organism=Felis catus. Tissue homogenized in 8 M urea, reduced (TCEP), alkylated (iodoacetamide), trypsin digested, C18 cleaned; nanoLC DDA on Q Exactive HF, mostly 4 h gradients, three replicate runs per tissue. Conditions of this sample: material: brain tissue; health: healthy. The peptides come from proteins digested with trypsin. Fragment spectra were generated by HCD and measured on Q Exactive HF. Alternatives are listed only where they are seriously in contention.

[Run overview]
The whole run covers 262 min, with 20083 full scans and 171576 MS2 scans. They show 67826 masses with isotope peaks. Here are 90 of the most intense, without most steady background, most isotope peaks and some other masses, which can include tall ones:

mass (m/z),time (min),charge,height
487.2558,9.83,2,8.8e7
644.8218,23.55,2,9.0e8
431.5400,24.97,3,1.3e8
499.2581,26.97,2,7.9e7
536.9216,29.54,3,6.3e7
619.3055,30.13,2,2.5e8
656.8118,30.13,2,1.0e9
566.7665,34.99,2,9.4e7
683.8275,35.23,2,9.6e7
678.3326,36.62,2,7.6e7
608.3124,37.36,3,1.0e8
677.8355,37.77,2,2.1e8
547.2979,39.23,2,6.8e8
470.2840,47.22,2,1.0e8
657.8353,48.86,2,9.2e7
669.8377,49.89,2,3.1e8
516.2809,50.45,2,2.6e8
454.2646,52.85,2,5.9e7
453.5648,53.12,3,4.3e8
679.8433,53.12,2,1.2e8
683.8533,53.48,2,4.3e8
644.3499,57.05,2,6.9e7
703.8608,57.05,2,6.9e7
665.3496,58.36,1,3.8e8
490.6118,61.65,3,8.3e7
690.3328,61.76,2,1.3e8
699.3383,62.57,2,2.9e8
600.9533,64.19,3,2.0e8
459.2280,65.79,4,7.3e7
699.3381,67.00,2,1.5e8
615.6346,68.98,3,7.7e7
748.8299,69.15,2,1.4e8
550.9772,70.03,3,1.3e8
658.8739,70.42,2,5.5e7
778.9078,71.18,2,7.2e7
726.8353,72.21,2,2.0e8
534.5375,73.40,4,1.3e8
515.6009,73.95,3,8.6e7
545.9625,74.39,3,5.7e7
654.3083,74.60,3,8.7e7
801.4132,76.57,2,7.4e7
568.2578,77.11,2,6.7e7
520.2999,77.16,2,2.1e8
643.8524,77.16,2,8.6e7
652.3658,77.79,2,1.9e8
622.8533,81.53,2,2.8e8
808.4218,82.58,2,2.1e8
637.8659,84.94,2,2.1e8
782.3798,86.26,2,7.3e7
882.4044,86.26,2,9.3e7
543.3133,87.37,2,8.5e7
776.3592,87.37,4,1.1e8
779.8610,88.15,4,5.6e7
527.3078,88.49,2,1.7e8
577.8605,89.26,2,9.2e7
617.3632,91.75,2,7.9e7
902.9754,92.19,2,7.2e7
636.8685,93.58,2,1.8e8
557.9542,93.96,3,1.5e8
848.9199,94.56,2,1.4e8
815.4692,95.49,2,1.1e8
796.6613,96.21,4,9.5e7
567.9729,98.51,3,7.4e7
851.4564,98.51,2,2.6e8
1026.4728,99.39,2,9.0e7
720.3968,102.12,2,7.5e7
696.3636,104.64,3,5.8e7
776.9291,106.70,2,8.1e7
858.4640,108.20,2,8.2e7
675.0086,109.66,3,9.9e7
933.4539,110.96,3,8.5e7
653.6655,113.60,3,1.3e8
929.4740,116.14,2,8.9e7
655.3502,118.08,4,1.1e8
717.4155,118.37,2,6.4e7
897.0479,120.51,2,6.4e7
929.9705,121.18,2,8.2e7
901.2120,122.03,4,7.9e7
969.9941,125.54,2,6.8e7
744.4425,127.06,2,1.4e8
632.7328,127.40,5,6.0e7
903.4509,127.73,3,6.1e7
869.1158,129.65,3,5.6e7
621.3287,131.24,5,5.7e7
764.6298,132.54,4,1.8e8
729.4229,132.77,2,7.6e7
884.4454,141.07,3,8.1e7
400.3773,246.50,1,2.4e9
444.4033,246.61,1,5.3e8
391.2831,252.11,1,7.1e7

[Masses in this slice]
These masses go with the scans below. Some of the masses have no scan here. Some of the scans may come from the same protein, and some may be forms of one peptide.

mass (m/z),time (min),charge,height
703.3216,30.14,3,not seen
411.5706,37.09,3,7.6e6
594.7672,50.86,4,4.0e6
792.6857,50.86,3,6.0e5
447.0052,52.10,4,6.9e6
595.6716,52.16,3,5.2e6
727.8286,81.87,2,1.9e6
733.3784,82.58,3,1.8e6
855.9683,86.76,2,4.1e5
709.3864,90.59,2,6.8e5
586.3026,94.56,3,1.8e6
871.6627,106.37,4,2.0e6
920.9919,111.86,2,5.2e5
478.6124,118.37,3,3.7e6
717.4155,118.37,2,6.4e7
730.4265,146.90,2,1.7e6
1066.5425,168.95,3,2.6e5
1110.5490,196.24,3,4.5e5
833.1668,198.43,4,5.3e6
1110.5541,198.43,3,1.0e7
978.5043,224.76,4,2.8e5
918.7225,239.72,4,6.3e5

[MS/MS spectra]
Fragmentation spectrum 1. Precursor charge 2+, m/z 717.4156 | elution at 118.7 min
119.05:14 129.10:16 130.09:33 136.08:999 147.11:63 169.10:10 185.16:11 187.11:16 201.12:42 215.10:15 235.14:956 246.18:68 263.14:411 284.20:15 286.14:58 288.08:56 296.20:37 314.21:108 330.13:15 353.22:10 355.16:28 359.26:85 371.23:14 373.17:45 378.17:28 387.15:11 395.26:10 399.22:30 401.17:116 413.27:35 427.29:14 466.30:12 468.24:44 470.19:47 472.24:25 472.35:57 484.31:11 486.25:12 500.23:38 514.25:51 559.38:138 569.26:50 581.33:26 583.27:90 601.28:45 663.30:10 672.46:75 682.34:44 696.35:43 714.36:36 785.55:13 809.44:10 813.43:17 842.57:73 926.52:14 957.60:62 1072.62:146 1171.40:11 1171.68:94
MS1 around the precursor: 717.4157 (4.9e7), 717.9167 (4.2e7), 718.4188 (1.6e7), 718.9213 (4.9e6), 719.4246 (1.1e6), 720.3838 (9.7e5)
Fragment annotation: y1 (147.11); y2 (246.18); y3 (359.26); y4 (472.35); y5 (559.38); y6 (672.46); y7 (785.55); y8 (842.57); y9 (957.60); y10 (1072.62); y11 (1171.68); b2 (263.14); y1-H2O (129.10); y1-NH3 (130.09); y8-NH3 2+ (413.27); a2 (235.14); VD-CO internal (187.11); IS internal (201.12); VD internal (215.10); GLI internal (284.20); DGL internal (286.14); DDG internal (288.08); LIS-H2O internal (296.20); LIS internal (314.21); VDD internal (330.13); GLIS internal (371.23); YVD internal (378.17); DGLI internal (399.22); DDGL internal (401.17); LISL internal (427.29); immonium Y (136.08)
Proposed peptide: VYVDDGLISLLVK, 99%
Protein: Pyruvate kinase PKM (PKM, P11979)

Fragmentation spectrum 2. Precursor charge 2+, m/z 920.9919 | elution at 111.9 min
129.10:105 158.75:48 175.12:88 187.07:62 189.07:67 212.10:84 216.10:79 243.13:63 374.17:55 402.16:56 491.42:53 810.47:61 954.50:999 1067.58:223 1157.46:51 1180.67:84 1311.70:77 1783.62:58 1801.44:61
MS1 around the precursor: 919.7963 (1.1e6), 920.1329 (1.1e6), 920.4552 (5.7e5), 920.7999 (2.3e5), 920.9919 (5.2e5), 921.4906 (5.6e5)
Fragment annotation: y1 (175.12); y9 (954.50); y10 (1067.58); y11 (1180.67); y12 (1311.70); b2 (189.07); LE internal (243.13); LEM internal (374.17)
Proposed peptide: MGVLEMLLPGQPETVAR, 90%
Protein: Glutathione synthetase (GSS, A0ABI8A7W8)

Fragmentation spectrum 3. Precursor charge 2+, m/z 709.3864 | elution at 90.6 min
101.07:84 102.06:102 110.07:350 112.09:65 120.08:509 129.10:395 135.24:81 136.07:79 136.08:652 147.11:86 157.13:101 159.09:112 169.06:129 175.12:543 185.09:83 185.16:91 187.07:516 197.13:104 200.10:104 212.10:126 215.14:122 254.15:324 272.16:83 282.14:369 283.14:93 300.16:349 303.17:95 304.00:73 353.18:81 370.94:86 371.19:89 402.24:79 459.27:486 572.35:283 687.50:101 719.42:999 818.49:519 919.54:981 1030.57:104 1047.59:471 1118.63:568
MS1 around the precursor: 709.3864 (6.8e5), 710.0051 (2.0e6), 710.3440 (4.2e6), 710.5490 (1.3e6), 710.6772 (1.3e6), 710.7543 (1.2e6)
Fragment annotation: y1 (175.12); y3 (402.24); y4 (459.27); y5 (572.35); y6 (719.42); y7 (818.49); y8 (919.54); y9 (1047.59); y10 (1118.63); b2 (187.07); b3 (300.16); b4 (371.19); y9-NH3 (1030.57); b2-H2O (169.06); b3-H2O (282.14); b4-H2O (353.18); a1 (102.06); a3 (272.16); AQ internal (200.10); immonium Q (101.07); immonium R-NH3 (112.09); immonium F (120.08)
Proposed peptide: EGIAQTVFLGLNR, 99%
Protein: Glutathione synthetase (GSS, A0ABI8A7W8)

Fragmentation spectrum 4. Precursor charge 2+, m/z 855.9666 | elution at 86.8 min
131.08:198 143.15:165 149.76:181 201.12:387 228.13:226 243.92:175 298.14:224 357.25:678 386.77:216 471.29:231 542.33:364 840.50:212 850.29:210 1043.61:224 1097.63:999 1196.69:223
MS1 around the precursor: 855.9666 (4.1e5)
Fragment annotation: y3 (357.25); y4 (471.29); y5 (542.33); y8 (840.50); y11 (1097.63); y12 (1196.69); b3-H2O (298.14); a2 (201.12); VQ internal (228.13)
Proposed peptide: DLSAGAVSAVQGIANPIK, 90%
Protein: Isoaspartyl peptidase/L-asparaginase (ASRGL1, A0ABI8ARW8)

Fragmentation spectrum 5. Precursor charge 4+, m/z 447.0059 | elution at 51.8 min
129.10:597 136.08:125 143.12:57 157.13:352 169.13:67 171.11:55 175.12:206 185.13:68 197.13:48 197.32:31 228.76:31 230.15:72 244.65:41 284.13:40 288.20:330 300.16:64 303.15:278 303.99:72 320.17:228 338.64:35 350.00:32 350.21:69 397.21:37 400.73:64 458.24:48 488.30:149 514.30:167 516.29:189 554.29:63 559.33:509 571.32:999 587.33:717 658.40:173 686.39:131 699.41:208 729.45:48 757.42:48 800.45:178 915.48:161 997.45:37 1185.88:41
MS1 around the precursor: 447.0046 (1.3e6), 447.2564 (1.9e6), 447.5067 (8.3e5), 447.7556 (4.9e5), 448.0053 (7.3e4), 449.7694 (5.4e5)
Fragment annotation: y1 (175.12); y2 (288.20); y4 (514.30); y5 (571.32); y6 (699.41); y6 2+ (350.21); y7 (800.45); y7 2+ (400.73); y8 (915.48); y8 2+ (458.24); b2 (320.17); b4 (516.29); b5 (587.33); b6 (686.39); b7 (757.42); y5-NH3 (554.29); b2-NH3 (303.15); a4 (488.30); a5 (559.33); a6 (658.40); VA-CO internal (143.12); AL-CO internal (157.13); PV-CO internal (169.13); VA internal (171.11); AL internal (185.13); PV internal (197.13); TK internal (230.15); ALD internal (300.16); GPEI internal (397.21); immonium Y (136.08)
Proposed peptide: YRPVAVALDTKGPEIR, 99%
Protein: Pyruvate kinase PKM (PKM, P11979)

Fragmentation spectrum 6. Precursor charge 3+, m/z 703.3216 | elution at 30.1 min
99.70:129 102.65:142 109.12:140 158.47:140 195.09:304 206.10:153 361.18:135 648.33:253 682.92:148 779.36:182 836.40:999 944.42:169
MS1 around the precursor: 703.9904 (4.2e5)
Fragment annotation: y3 (361.18); y6 (648.33); y7 (779.36); y8 (836.40); b2 (195.09)
Proposed peptide: GHFREESESNVGMSTVGER, 90%
Protein: Secretogranin-1 (CHGB, A0ABI7X7Z4)

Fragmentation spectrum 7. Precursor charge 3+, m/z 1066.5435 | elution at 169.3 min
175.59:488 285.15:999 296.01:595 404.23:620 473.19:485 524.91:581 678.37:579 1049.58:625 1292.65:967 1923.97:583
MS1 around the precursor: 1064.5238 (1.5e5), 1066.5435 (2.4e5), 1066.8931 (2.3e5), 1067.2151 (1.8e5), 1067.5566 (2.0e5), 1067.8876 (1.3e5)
Fragment annotation: y4 (404.23); y9 (1049.58); y11 (1292.65); y17 (1923.97); b3 (285.15)
Proposed peptide: QGVLEFVDITATSDTSKIQDYLQQLTGAR, 60%
Protein: Glutaredoxin-1 (GLRX, A0ABI7WSP4), if the peptide is right

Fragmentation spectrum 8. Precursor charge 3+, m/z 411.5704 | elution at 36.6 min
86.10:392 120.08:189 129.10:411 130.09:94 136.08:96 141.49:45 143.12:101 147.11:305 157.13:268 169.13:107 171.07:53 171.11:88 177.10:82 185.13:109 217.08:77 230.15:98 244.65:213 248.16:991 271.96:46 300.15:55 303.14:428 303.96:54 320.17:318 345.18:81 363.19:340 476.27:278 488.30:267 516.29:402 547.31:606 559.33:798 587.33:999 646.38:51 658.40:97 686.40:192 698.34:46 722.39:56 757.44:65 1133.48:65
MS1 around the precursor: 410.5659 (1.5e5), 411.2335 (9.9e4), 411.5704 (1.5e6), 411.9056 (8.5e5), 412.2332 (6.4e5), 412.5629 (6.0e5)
Relative to scan 5, the neutral mass is about 552.31 Da lighter. The peaks in common include scan 5's b2, b4, b5, b6 and b7. Shifted by that mass: scan 5's y8 to 363.19 (y3 here).
Fragment annotation: y1 (147.11); y2 (248.16); y3 (363.19); y4 (476.27); y5 (547.31); y6 (646.38); b2 (320.17); b4 (516.29); b5 (587.33); b6 (686.40); b7 (757.44); y1-H2O (129.10); y1-NH3 (130.09); y2-H2O (230.15); y3-H2O (345.18); b2-NH3 (303.14); a4 (488.30); a5 (559.33); VA-CO internal (143.12); AL-CO internal (157.13); VA internal (171.11); AL internal (185.13); DT internal (217.08); ALD internal (300.15); immonium L/I (86.10); immonium Y (136.08)
Proposed peptide: YRPVAVALDTK, 99%
Protein: Pyruvate kinase PKM (PKM, P11979)

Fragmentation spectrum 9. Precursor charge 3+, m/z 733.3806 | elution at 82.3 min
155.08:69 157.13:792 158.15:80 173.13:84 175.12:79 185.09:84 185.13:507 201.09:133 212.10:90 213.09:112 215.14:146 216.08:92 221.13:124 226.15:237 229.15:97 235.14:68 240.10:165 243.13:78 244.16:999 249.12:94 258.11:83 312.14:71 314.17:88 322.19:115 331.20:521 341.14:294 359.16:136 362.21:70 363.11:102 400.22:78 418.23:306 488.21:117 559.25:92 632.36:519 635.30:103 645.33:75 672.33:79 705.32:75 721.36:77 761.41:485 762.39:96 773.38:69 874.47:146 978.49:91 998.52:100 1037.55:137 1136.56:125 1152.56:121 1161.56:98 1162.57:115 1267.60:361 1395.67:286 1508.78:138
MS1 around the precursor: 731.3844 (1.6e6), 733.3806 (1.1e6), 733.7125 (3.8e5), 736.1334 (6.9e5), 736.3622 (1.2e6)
Fragment annotation: y2 (244.16); y3 (331.20); y4 (418.23); y6 (632.36); y7 (761.41); y8 (874.47); y9 (1037.55); y10 (1152.56); y11 (1267.60); y13 (1508.78); b2 (185.13); b3 (314.17); y2-H2O (226.15); y4-H2O (400.22); y17-H2O 2+ (998.52); b6-H2O (672.33); a2 (157.13); SP internal (185.09); AE internal (201.09); TI internal (215.14); TF-CO internal (221.13); EQ-H2O internal (240.10); LE internal (243.13); TF internal (249.12); EQ internal (258.11); TFI internal (362.21)
Proposed peptide: IAEQTFIKDDYLETISSPK, 99%
Protein: SH3-containing GRB2-like protein 3-interacting protein 1 (SGIP1, A0ABI7Z037)

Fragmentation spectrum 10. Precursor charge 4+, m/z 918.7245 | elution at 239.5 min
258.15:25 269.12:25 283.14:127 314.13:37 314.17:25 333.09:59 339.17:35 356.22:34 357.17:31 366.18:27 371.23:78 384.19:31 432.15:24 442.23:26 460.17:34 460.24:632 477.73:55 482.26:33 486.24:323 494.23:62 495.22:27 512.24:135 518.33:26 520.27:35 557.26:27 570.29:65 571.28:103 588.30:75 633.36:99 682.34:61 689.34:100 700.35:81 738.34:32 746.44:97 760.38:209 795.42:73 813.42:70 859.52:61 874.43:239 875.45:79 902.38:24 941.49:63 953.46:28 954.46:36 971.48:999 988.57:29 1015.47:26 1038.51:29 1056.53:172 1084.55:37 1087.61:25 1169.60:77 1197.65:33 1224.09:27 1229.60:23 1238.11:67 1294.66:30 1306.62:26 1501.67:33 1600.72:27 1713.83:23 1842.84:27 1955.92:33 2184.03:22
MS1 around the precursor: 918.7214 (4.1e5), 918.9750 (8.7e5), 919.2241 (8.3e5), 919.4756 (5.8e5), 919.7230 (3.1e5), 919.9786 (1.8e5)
Fragment annotation: y4 (460.24); y5 (588.30); y6 (689.34); y7 (760.38); y8 (874.43); y9 (971.48); y9 2+ (486.24); y10 (1084.55); y11 (1197.65); b2 (258.15); b3 (371.23); b6 (700.35); b7 (813.42); b8 (941.49); b9 (1056.53); b10 (1169.60); b13 (1501.67); b15 (1713.83); b16 (1842.84); b21 2+ (1238.11); b22 2+ (1294.66); y4-H2O (442.23); y5-H2O (570.29); y5-NH3 (571.28); y9-H2O (953.46); y9-NH3 (954.46); y9-NH3 2+ (477.73); b4-H2O (482.26); b6-H2O (682.34); b7-H2O (795.42); b9-H2O (1038.51); b21-NH3 2+ (1229.60); PNA internal (283.14); PES internal (314.13); IEA internal (314.17); CND internal (333.09); LEL internal (356.22); LQD internal (357.17); PNAT internal (384.19); CNDV internal (432.15); PNATQ internal (512.24); KYLI internal (518.33); LDKY internal (520.27)
Proposed peptide: EKIEAELQDICNDVLELLDKYLIPNATQPESK, 99%
Protein: 14-3-3 domain-containing protein (YWHAB, A0ABI7YDN1)

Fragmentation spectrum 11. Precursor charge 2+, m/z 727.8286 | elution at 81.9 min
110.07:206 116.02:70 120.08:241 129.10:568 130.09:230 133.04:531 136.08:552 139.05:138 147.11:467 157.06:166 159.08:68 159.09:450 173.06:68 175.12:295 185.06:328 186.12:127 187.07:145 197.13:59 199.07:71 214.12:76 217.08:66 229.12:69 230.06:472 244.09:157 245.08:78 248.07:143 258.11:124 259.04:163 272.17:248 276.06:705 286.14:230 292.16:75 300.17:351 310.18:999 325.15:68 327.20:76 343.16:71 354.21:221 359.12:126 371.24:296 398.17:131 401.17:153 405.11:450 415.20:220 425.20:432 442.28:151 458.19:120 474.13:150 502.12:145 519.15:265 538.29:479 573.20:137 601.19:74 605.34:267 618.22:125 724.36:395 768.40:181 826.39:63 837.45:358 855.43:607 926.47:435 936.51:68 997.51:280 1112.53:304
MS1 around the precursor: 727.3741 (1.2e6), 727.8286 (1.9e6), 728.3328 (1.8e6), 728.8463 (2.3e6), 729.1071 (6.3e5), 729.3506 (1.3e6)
Fragment annotation: y1 (147.11); y2 (310.18); y3 (425.20); y4 (538.29); y5 (724.36); y6 (837.45); y7 (936.51); b2 (276.06); b3 (405.11); b4 (519.15); b5 (618.22); y1-H2O (129.10); y1-NH3 (130.09); y2-H2O (292.16); b4-NH3 (502.12); b5-NH3 (601.19); a1 (133.04); a2 (248.07); NV-CO internal (186.12); NV internal (214.12); DE-CO internal (217.08); LD internal (229.12); EN internal (244.09); DE internal (245.08); LW-CO internal (272.17); LW internal (300.17); ENV-H2O internal (325.15); NVL internal (327.20); ENV internal (343.16); DEN internal (359.12); WLD internal (415.20); DENV internal (458.19); immonium Y (136.08); immonium W (159.09)
Proposed peptide: C[+57.0215]DENVLWLDYK, 99%
Protein: Pyruvate kinase PKM (PKM, P11979)

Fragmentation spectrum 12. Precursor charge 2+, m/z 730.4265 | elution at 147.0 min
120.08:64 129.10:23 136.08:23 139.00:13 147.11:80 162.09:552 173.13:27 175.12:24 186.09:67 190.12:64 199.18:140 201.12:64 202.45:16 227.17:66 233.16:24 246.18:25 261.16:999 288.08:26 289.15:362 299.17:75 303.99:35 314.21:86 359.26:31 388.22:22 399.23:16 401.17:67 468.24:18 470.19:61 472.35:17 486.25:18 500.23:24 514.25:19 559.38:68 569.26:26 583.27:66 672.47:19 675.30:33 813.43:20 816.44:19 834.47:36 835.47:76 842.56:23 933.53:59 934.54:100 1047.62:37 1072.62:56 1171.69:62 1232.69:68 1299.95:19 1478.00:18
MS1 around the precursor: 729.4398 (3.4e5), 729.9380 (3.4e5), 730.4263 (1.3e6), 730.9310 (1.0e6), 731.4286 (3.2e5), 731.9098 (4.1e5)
Relative to scan 1, the neutral mass is about 26.02 Da heavier. Shared peaks include that scan's y2, y3, y4, y5, y6, y8, y10 and y11. Moved by the same mass: scan 1's b2 to 289.15.
Fragment annotation: y1 (147.11); y2 (246.18); y3 (359.26); y4 (472.35); y5 (559.38); y6 (672.47); y8 (842.56); y10 (1072.62); y11 (1171.69); b2 (289.15); b3 (388.22); b6 (675.30); y1-H2O (129.10); a2 (261.16); IS-CO internal (173.13); LI-CO internal (199.18); IS internal (201.12); LI internal (227.17); DDG internal (288.08); LIS internal (314.21); DGLI internal (399.23); DDGL internal (401.17); immonium Y (136.08)
Proposed peptide: [+26.0157]-VYVDDGLISLLVK, 90%
Protein: Pyruvate kinase PKM (PKM, P11979)

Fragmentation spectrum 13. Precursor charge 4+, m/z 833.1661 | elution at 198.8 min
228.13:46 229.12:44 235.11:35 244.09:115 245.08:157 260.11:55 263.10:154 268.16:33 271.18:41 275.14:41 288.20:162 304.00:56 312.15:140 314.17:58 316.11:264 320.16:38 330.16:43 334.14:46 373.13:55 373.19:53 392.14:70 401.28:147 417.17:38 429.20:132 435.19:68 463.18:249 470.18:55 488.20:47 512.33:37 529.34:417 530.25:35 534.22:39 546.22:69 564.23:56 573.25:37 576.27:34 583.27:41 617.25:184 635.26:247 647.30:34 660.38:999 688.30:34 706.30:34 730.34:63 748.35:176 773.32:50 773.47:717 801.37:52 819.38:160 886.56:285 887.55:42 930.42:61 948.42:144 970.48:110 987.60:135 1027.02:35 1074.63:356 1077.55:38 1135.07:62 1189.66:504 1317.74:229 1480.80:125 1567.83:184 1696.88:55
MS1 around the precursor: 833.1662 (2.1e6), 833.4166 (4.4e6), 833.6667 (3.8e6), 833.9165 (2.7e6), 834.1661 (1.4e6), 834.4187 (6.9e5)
Fragment annotation: y2 (288.20); y3 (401.28); y4 (529.34); y5 (660.38); y6 (773.47); y7 (886.56); y8 (987.60); y9 (1074.63); y10 (1189.66); y11 (1317.74); y12 (1480.80); y13 (1567.83); y14 (1696.88); y16 2+ (970.48); y17 2+ (1027.02); y18 2+ (1077.55); y19 2+ (1135.07); b3 (320.16); b4 (435.19); b5 (564.23); b6 (635.26); b7 (748.35); b8 (819.38); b9 (948.42); y2-NH3 (271.18); b4-H2O (417.17); b5-H2O (546.22); b6-H2O (617.25); b7-H2O (730.34); b8-H2O (801.37); b9-H2O (930.42); LN internal (228.13); LD internal (229.12); NE internal (244.09); DE internal (245.08); MQ internal (260.11); FD internal (263.10); LDT-H2O internal (312.15); EAI internal (314.17); DEA internal (316.11); LDT internal (330.16); AFD internal (334.14); NEE internal (373.13); IMQ internal (373.19); FDE internal (392.14); DEAI internal (429.20); AFDE internal (463.18)
Proposed peptide: TAFDEAIAELDTLNEESYKDSTLIMQLLR, 99%
Protein: 14-3-3 domain-containing protein (YWHAB, A0ABI7YDN1)

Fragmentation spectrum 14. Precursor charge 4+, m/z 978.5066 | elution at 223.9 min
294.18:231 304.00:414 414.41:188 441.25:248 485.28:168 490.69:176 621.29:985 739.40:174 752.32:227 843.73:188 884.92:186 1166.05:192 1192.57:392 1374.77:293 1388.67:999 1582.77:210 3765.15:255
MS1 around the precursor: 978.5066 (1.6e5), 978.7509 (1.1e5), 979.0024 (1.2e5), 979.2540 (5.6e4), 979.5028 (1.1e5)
Fragment annotation: y2 (294.18); y5 (621.29); y10 (1192.57); PVML internal (441.25)
Proposed peptide: ASEPILSVLM[+15.9949]WGVNHTINELSNVPVPVMLMPDDFK isolated at M+2, 40%; alternatively ASEPILSVLM[+15.9949]WGVNHTIN[+0.9840]ELSNVPVPVMLMPDDFK isolated at M+1, 5%; alternatively ASEPILSVLM[+15.9949]WGVNHTINELSN[+0.9840]VPVPVMLMPDDFK isolated at M+1, 5%; alternatively ASEPILSVLM[+15.9949]WGVN[+0.9840]HTINELSNVPVPVMLMPDDFK isolated at M+1, 5%
A deamidated peptide is hard to tell from a heavier isotope of the unmodified one.
Protein: PIPK domain-containing protein (PIP4K2B, A0ABI8AED8), if the peptide is right

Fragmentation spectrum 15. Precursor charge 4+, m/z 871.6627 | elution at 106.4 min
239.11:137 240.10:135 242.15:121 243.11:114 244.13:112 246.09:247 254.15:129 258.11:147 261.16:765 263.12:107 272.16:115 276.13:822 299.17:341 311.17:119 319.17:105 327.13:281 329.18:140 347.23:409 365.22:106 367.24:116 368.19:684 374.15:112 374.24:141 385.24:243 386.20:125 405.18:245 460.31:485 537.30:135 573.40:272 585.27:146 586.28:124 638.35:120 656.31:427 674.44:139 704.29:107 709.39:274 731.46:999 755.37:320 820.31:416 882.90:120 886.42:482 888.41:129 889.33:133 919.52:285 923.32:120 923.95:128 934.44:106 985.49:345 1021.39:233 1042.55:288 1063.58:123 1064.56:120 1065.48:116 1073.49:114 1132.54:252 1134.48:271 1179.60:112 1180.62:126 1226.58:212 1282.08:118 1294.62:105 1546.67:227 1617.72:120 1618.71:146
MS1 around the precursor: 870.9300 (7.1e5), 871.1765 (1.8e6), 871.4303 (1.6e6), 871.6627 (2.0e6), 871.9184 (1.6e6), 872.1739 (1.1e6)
Fragment annotation: y2 (261.16); y3 (374.24); y4 (537.30); y5 (638.35); y6 (709.39); y9 (1042.55); y10 (1179.60); y15 2+ (923.95); b3 (299.17); b4 (386.20); y2-NH3 (244.13); b4-H2O (368.19); LQS-H2O internal (311.17); LQS internal (329.18); FQE internal (405.18); y10 M+1 (1180.62)
Proposed peptide: GLQSIFQEQGMTESVHTWQDHGYLATYINK isolated at M+2, 45%; alternatively GLQSIFQEQGMTESVHTWQ[+0.9840]DHGYLATYINK isolated at M+1, 20%; alternatively GLQSIFQ[+0.9840]EQGMTESVHTWQDHGYLATYINK isolated at M+1, 15%; alternatively GLQSIFQEQ[+0.9840]GMTESVHTWQDHGYLATYINK isolated at M+1, 10%
A deamidated peptide is hard to tell from a heavier isotope of the unmodified one.
Protein: PABS domain-containing protein (SMS, A0ABI7VXD0)

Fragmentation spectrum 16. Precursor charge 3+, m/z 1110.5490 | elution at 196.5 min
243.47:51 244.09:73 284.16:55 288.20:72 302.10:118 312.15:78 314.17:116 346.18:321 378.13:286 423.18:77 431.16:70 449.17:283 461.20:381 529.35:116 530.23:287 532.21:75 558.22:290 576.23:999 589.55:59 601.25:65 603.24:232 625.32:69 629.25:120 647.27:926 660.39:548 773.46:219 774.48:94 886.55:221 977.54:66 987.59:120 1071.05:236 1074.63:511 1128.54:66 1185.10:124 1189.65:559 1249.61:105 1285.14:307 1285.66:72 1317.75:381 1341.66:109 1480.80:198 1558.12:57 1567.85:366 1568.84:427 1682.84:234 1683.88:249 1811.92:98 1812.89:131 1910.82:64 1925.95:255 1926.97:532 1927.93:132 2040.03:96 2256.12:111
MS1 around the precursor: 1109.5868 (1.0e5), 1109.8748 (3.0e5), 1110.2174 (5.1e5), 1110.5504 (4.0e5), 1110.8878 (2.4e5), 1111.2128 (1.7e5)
Fragment annotation: y2 (288.20); y4 (529.35); y5 (660.39); y6 (773.46); y7 (886.55); y8 (987.59); y9 (1074.63); y10 (1189.65); y11 (1317.75); y12 (1480.80); y13 (1567.85); y14 (1682.84); y15 (1811.92); y16 (1925.95); IAE internal (314.17); FDD internal (378.13); AFDD internal (449.17); y13 M+1 (1568.84); y16 M+1 (1926.97)
Proposed peptide: QAFDDAIAELDTLNEDSYKDSTLIMQLLR isolated at M+1, 50%; alternatively TAFDEAIAELDTLNEESYKDSTLIMQLLR, 35%
More than one sequence is compatible with the scan.
Protein: 14-3-3 domain-containing protein (YWHAH, A0ABI7YRY9), if the peptide is right

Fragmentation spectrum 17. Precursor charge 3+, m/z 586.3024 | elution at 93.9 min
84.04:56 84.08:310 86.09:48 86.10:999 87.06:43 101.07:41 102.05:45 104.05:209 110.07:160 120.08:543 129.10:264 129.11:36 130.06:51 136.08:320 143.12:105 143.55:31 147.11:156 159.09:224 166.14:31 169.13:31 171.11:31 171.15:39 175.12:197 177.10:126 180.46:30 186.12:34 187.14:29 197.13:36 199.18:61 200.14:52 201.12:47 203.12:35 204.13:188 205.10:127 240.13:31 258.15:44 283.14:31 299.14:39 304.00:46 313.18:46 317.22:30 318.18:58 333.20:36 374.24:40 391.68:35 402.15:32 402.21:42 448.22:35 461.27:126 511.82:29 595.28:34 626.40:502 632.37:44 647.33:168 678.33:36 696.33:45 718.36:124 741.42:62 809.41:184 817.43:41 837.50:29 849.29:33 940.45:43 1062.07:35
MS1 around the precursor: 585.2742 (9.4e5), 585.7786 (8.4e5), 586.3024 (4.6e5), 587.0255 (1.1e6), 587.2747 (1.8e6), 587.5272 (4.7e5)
Fragment annotation: y1 (147.11); y2 (204.13); y3 (317.22); y4 (374.24); y5 (461.27); y7 (647.33); y8 (718.36); y9 (817.43); b2 (186.12); b3 (333.20); b4 (448.22); b5 (595.28); b6 (696.33); b7 (809.41); b8 (940.45); y1-H2O (129.10); b6-H2O (678.33); VA-CO internal (143.12); VA internal (171.11); GF-CO internal (177.10); GF internal (205.10); immonium E-H2O (84.04); immonium K-NH3 (84.08); immonium L/I (86.10); immonium E (102.05); immonium M (104.05); immonium F (120.08)
Proposed peptide: KGFDFTLMVAGESGLGK, 99%
Protein: Septin (SEPTIN5, A0ABI7YMP8)

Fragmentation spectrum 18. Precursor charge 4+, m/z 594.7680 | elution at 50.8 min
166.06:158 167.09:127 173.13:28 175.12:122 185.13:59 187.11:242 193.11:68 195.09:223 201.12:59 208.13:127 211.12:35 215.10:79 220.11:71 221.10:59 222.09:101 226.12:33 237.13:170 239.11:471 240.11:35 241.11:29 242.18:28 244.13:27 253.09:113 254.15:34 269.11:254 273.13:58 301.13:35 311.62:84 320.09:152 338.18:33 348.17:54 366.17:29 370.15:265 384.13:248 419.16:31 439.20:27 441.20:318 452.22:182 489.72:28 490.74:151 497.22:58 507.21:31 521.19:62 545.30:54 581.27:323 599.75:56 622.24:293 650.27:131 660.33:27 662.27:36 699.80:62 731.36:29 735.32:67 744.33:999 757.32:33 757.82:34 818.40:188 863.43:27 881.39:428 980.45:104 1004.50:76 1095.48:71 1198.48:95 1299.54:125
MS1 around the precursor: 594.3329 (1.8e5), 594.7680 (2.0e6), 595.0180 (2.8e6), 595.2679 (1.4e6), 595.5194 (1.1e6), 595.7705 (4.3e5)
Fragment annotation: y1 (175.12); y2 (338.18); y3 (452.22); y4 (581.27); y5 (744.33); y6 (881.39); y6 2+ (441.20); y7 (980.45); y7 2+ (490.74); y8 (1095.48); y9 (1198.48); y9 2+ (599.75); y10 (1299.54); y10 2+ (650.27); y11 2+ (699.80); y12 2+ (757.32); b2 (239.11); b3 (370.15); b4 (507.21); b5 (622.24); b5 2+ (311.62); b6 (735.32); b7 (863.43); b8 2+ (489.72); b2-H2O (221.10); a2 (211.12); VT-CO internal (173.13); DV-CO internal (187.11); VT internal (201.12); DV internal (215.10); VH internal (237.13); HM-CO internal (241.11); LK internal (242.18); KD internal (244.13); HD internal (253.09); HM internal (269.11); HY-CO internal (273.13); HY internal (301.13); TCD internal (320.09); HDL internal (366.17); MHD internal (384.13); DVTC internal (419.16); MHDL internal (497.22); y12 2+ M+1 (757.82)
Proposed peptide: THMHDLKDVTCDVHYENYR, 99%
Protein: Septin (SEPTIN5, A0ABI7YMP8)

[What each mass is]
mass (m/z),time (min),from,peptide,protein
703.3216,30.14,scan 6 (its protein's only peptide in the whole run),GHFREESESNVGMSTVGER,CHGB (rests on one peptide)
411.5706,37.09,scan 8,YRPVAVALDTK,PKM
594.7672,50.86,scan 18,THMHDLKDVTCDVHYENYR,SEPTIN5
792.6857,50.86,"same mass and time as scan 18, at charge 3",THMHDLKDVTCDVHYENYR,SEPTIN5
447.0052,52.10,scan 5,YRPVAVALDTKGPEIR,PKM
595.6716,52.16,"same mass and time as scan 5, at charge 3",YRPVAVALDTKGPEIR,PKM
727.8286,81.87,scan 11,C[+57.0215]DENVLWLDYK,PKM
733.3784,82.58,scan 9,IAEQTFIKDDYLETISSPK,SGIP1
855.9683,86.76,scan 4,DLSAGAVSAVQGIANPIK,ASRGL1
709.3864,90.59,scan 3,EGIAQTVFLGLNR,GSS
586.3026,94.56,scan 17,KGFDFTLMVAGESGLGK,SEPTIN5
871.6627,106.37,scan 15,GLQSIFQEQGMTESVHTWQDHGYLATYINK isolated at M+2 (uncertain),SMS
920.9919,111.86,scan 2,MGVLEMLLPGQPETVAR,GSS
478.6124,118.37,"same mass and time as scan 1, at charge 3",VYVDDGLISLLVK,PKM
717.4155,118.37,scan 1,VYVDDGLISLLVK,PKM
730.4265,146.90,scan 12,[+26.0157]-VYVDDGLISLLVK,PKM
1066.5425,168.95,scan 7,QGVLEFVDITATSDTSKIQDYLQQLTGAR (uncertain),"GLRX, if the peptide is right"
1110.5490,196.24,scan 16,QAFDDAIAELDTLNEDSYKDSTLIMQLLR isolated at M+1 (uncertain),"YWHAH, if the peptide is right"
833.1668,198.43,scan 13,TAFDEAIAELDTLNEESYKDSTLIMQLLR,YWHAB
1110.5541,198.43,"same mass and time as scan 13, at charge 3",TAFDEAIAELDTLNEESYKDSTLIMQLLR,YWHAB
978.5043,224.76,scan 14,ASEPILSVLM[+15.9949]WGVNHTINELSNVPVPVMLMPDDFK isolated at M+2 (only a guess),"PIP4K2B, if the peptide is right"
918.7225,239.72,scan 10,EKIEAELQDICNDVLELLDKYLIPNATQPESK,YWHAB

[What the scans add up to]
- Scans 1, 5, 8, 11 and 12: 4 peptides of Pyruvate kinase PKM (PKM, P11979). These scans cover residues 105-120, 152-162 and 174-186 of its 531 residues.
- Scans 2 and 3: 2 peptides of Glutathione synthetase (GSS, A0ABI8A7W8). These scans cover residues 113-125 and 314-330 of its 506 residues.
- Scans 10 and 13: 2 peptides of 14-3-3 domain-containing protein (YWHAB, A0ABI7YDN1). These scans cover residues 116-147 and 226-254 of its 276 residues.
- Scans 17 and 18: 2 peptides of Septin (SEPTIN5, A0ABI7YMP8). These scans cover residues 89-105 and 338-356 of its 417 residues.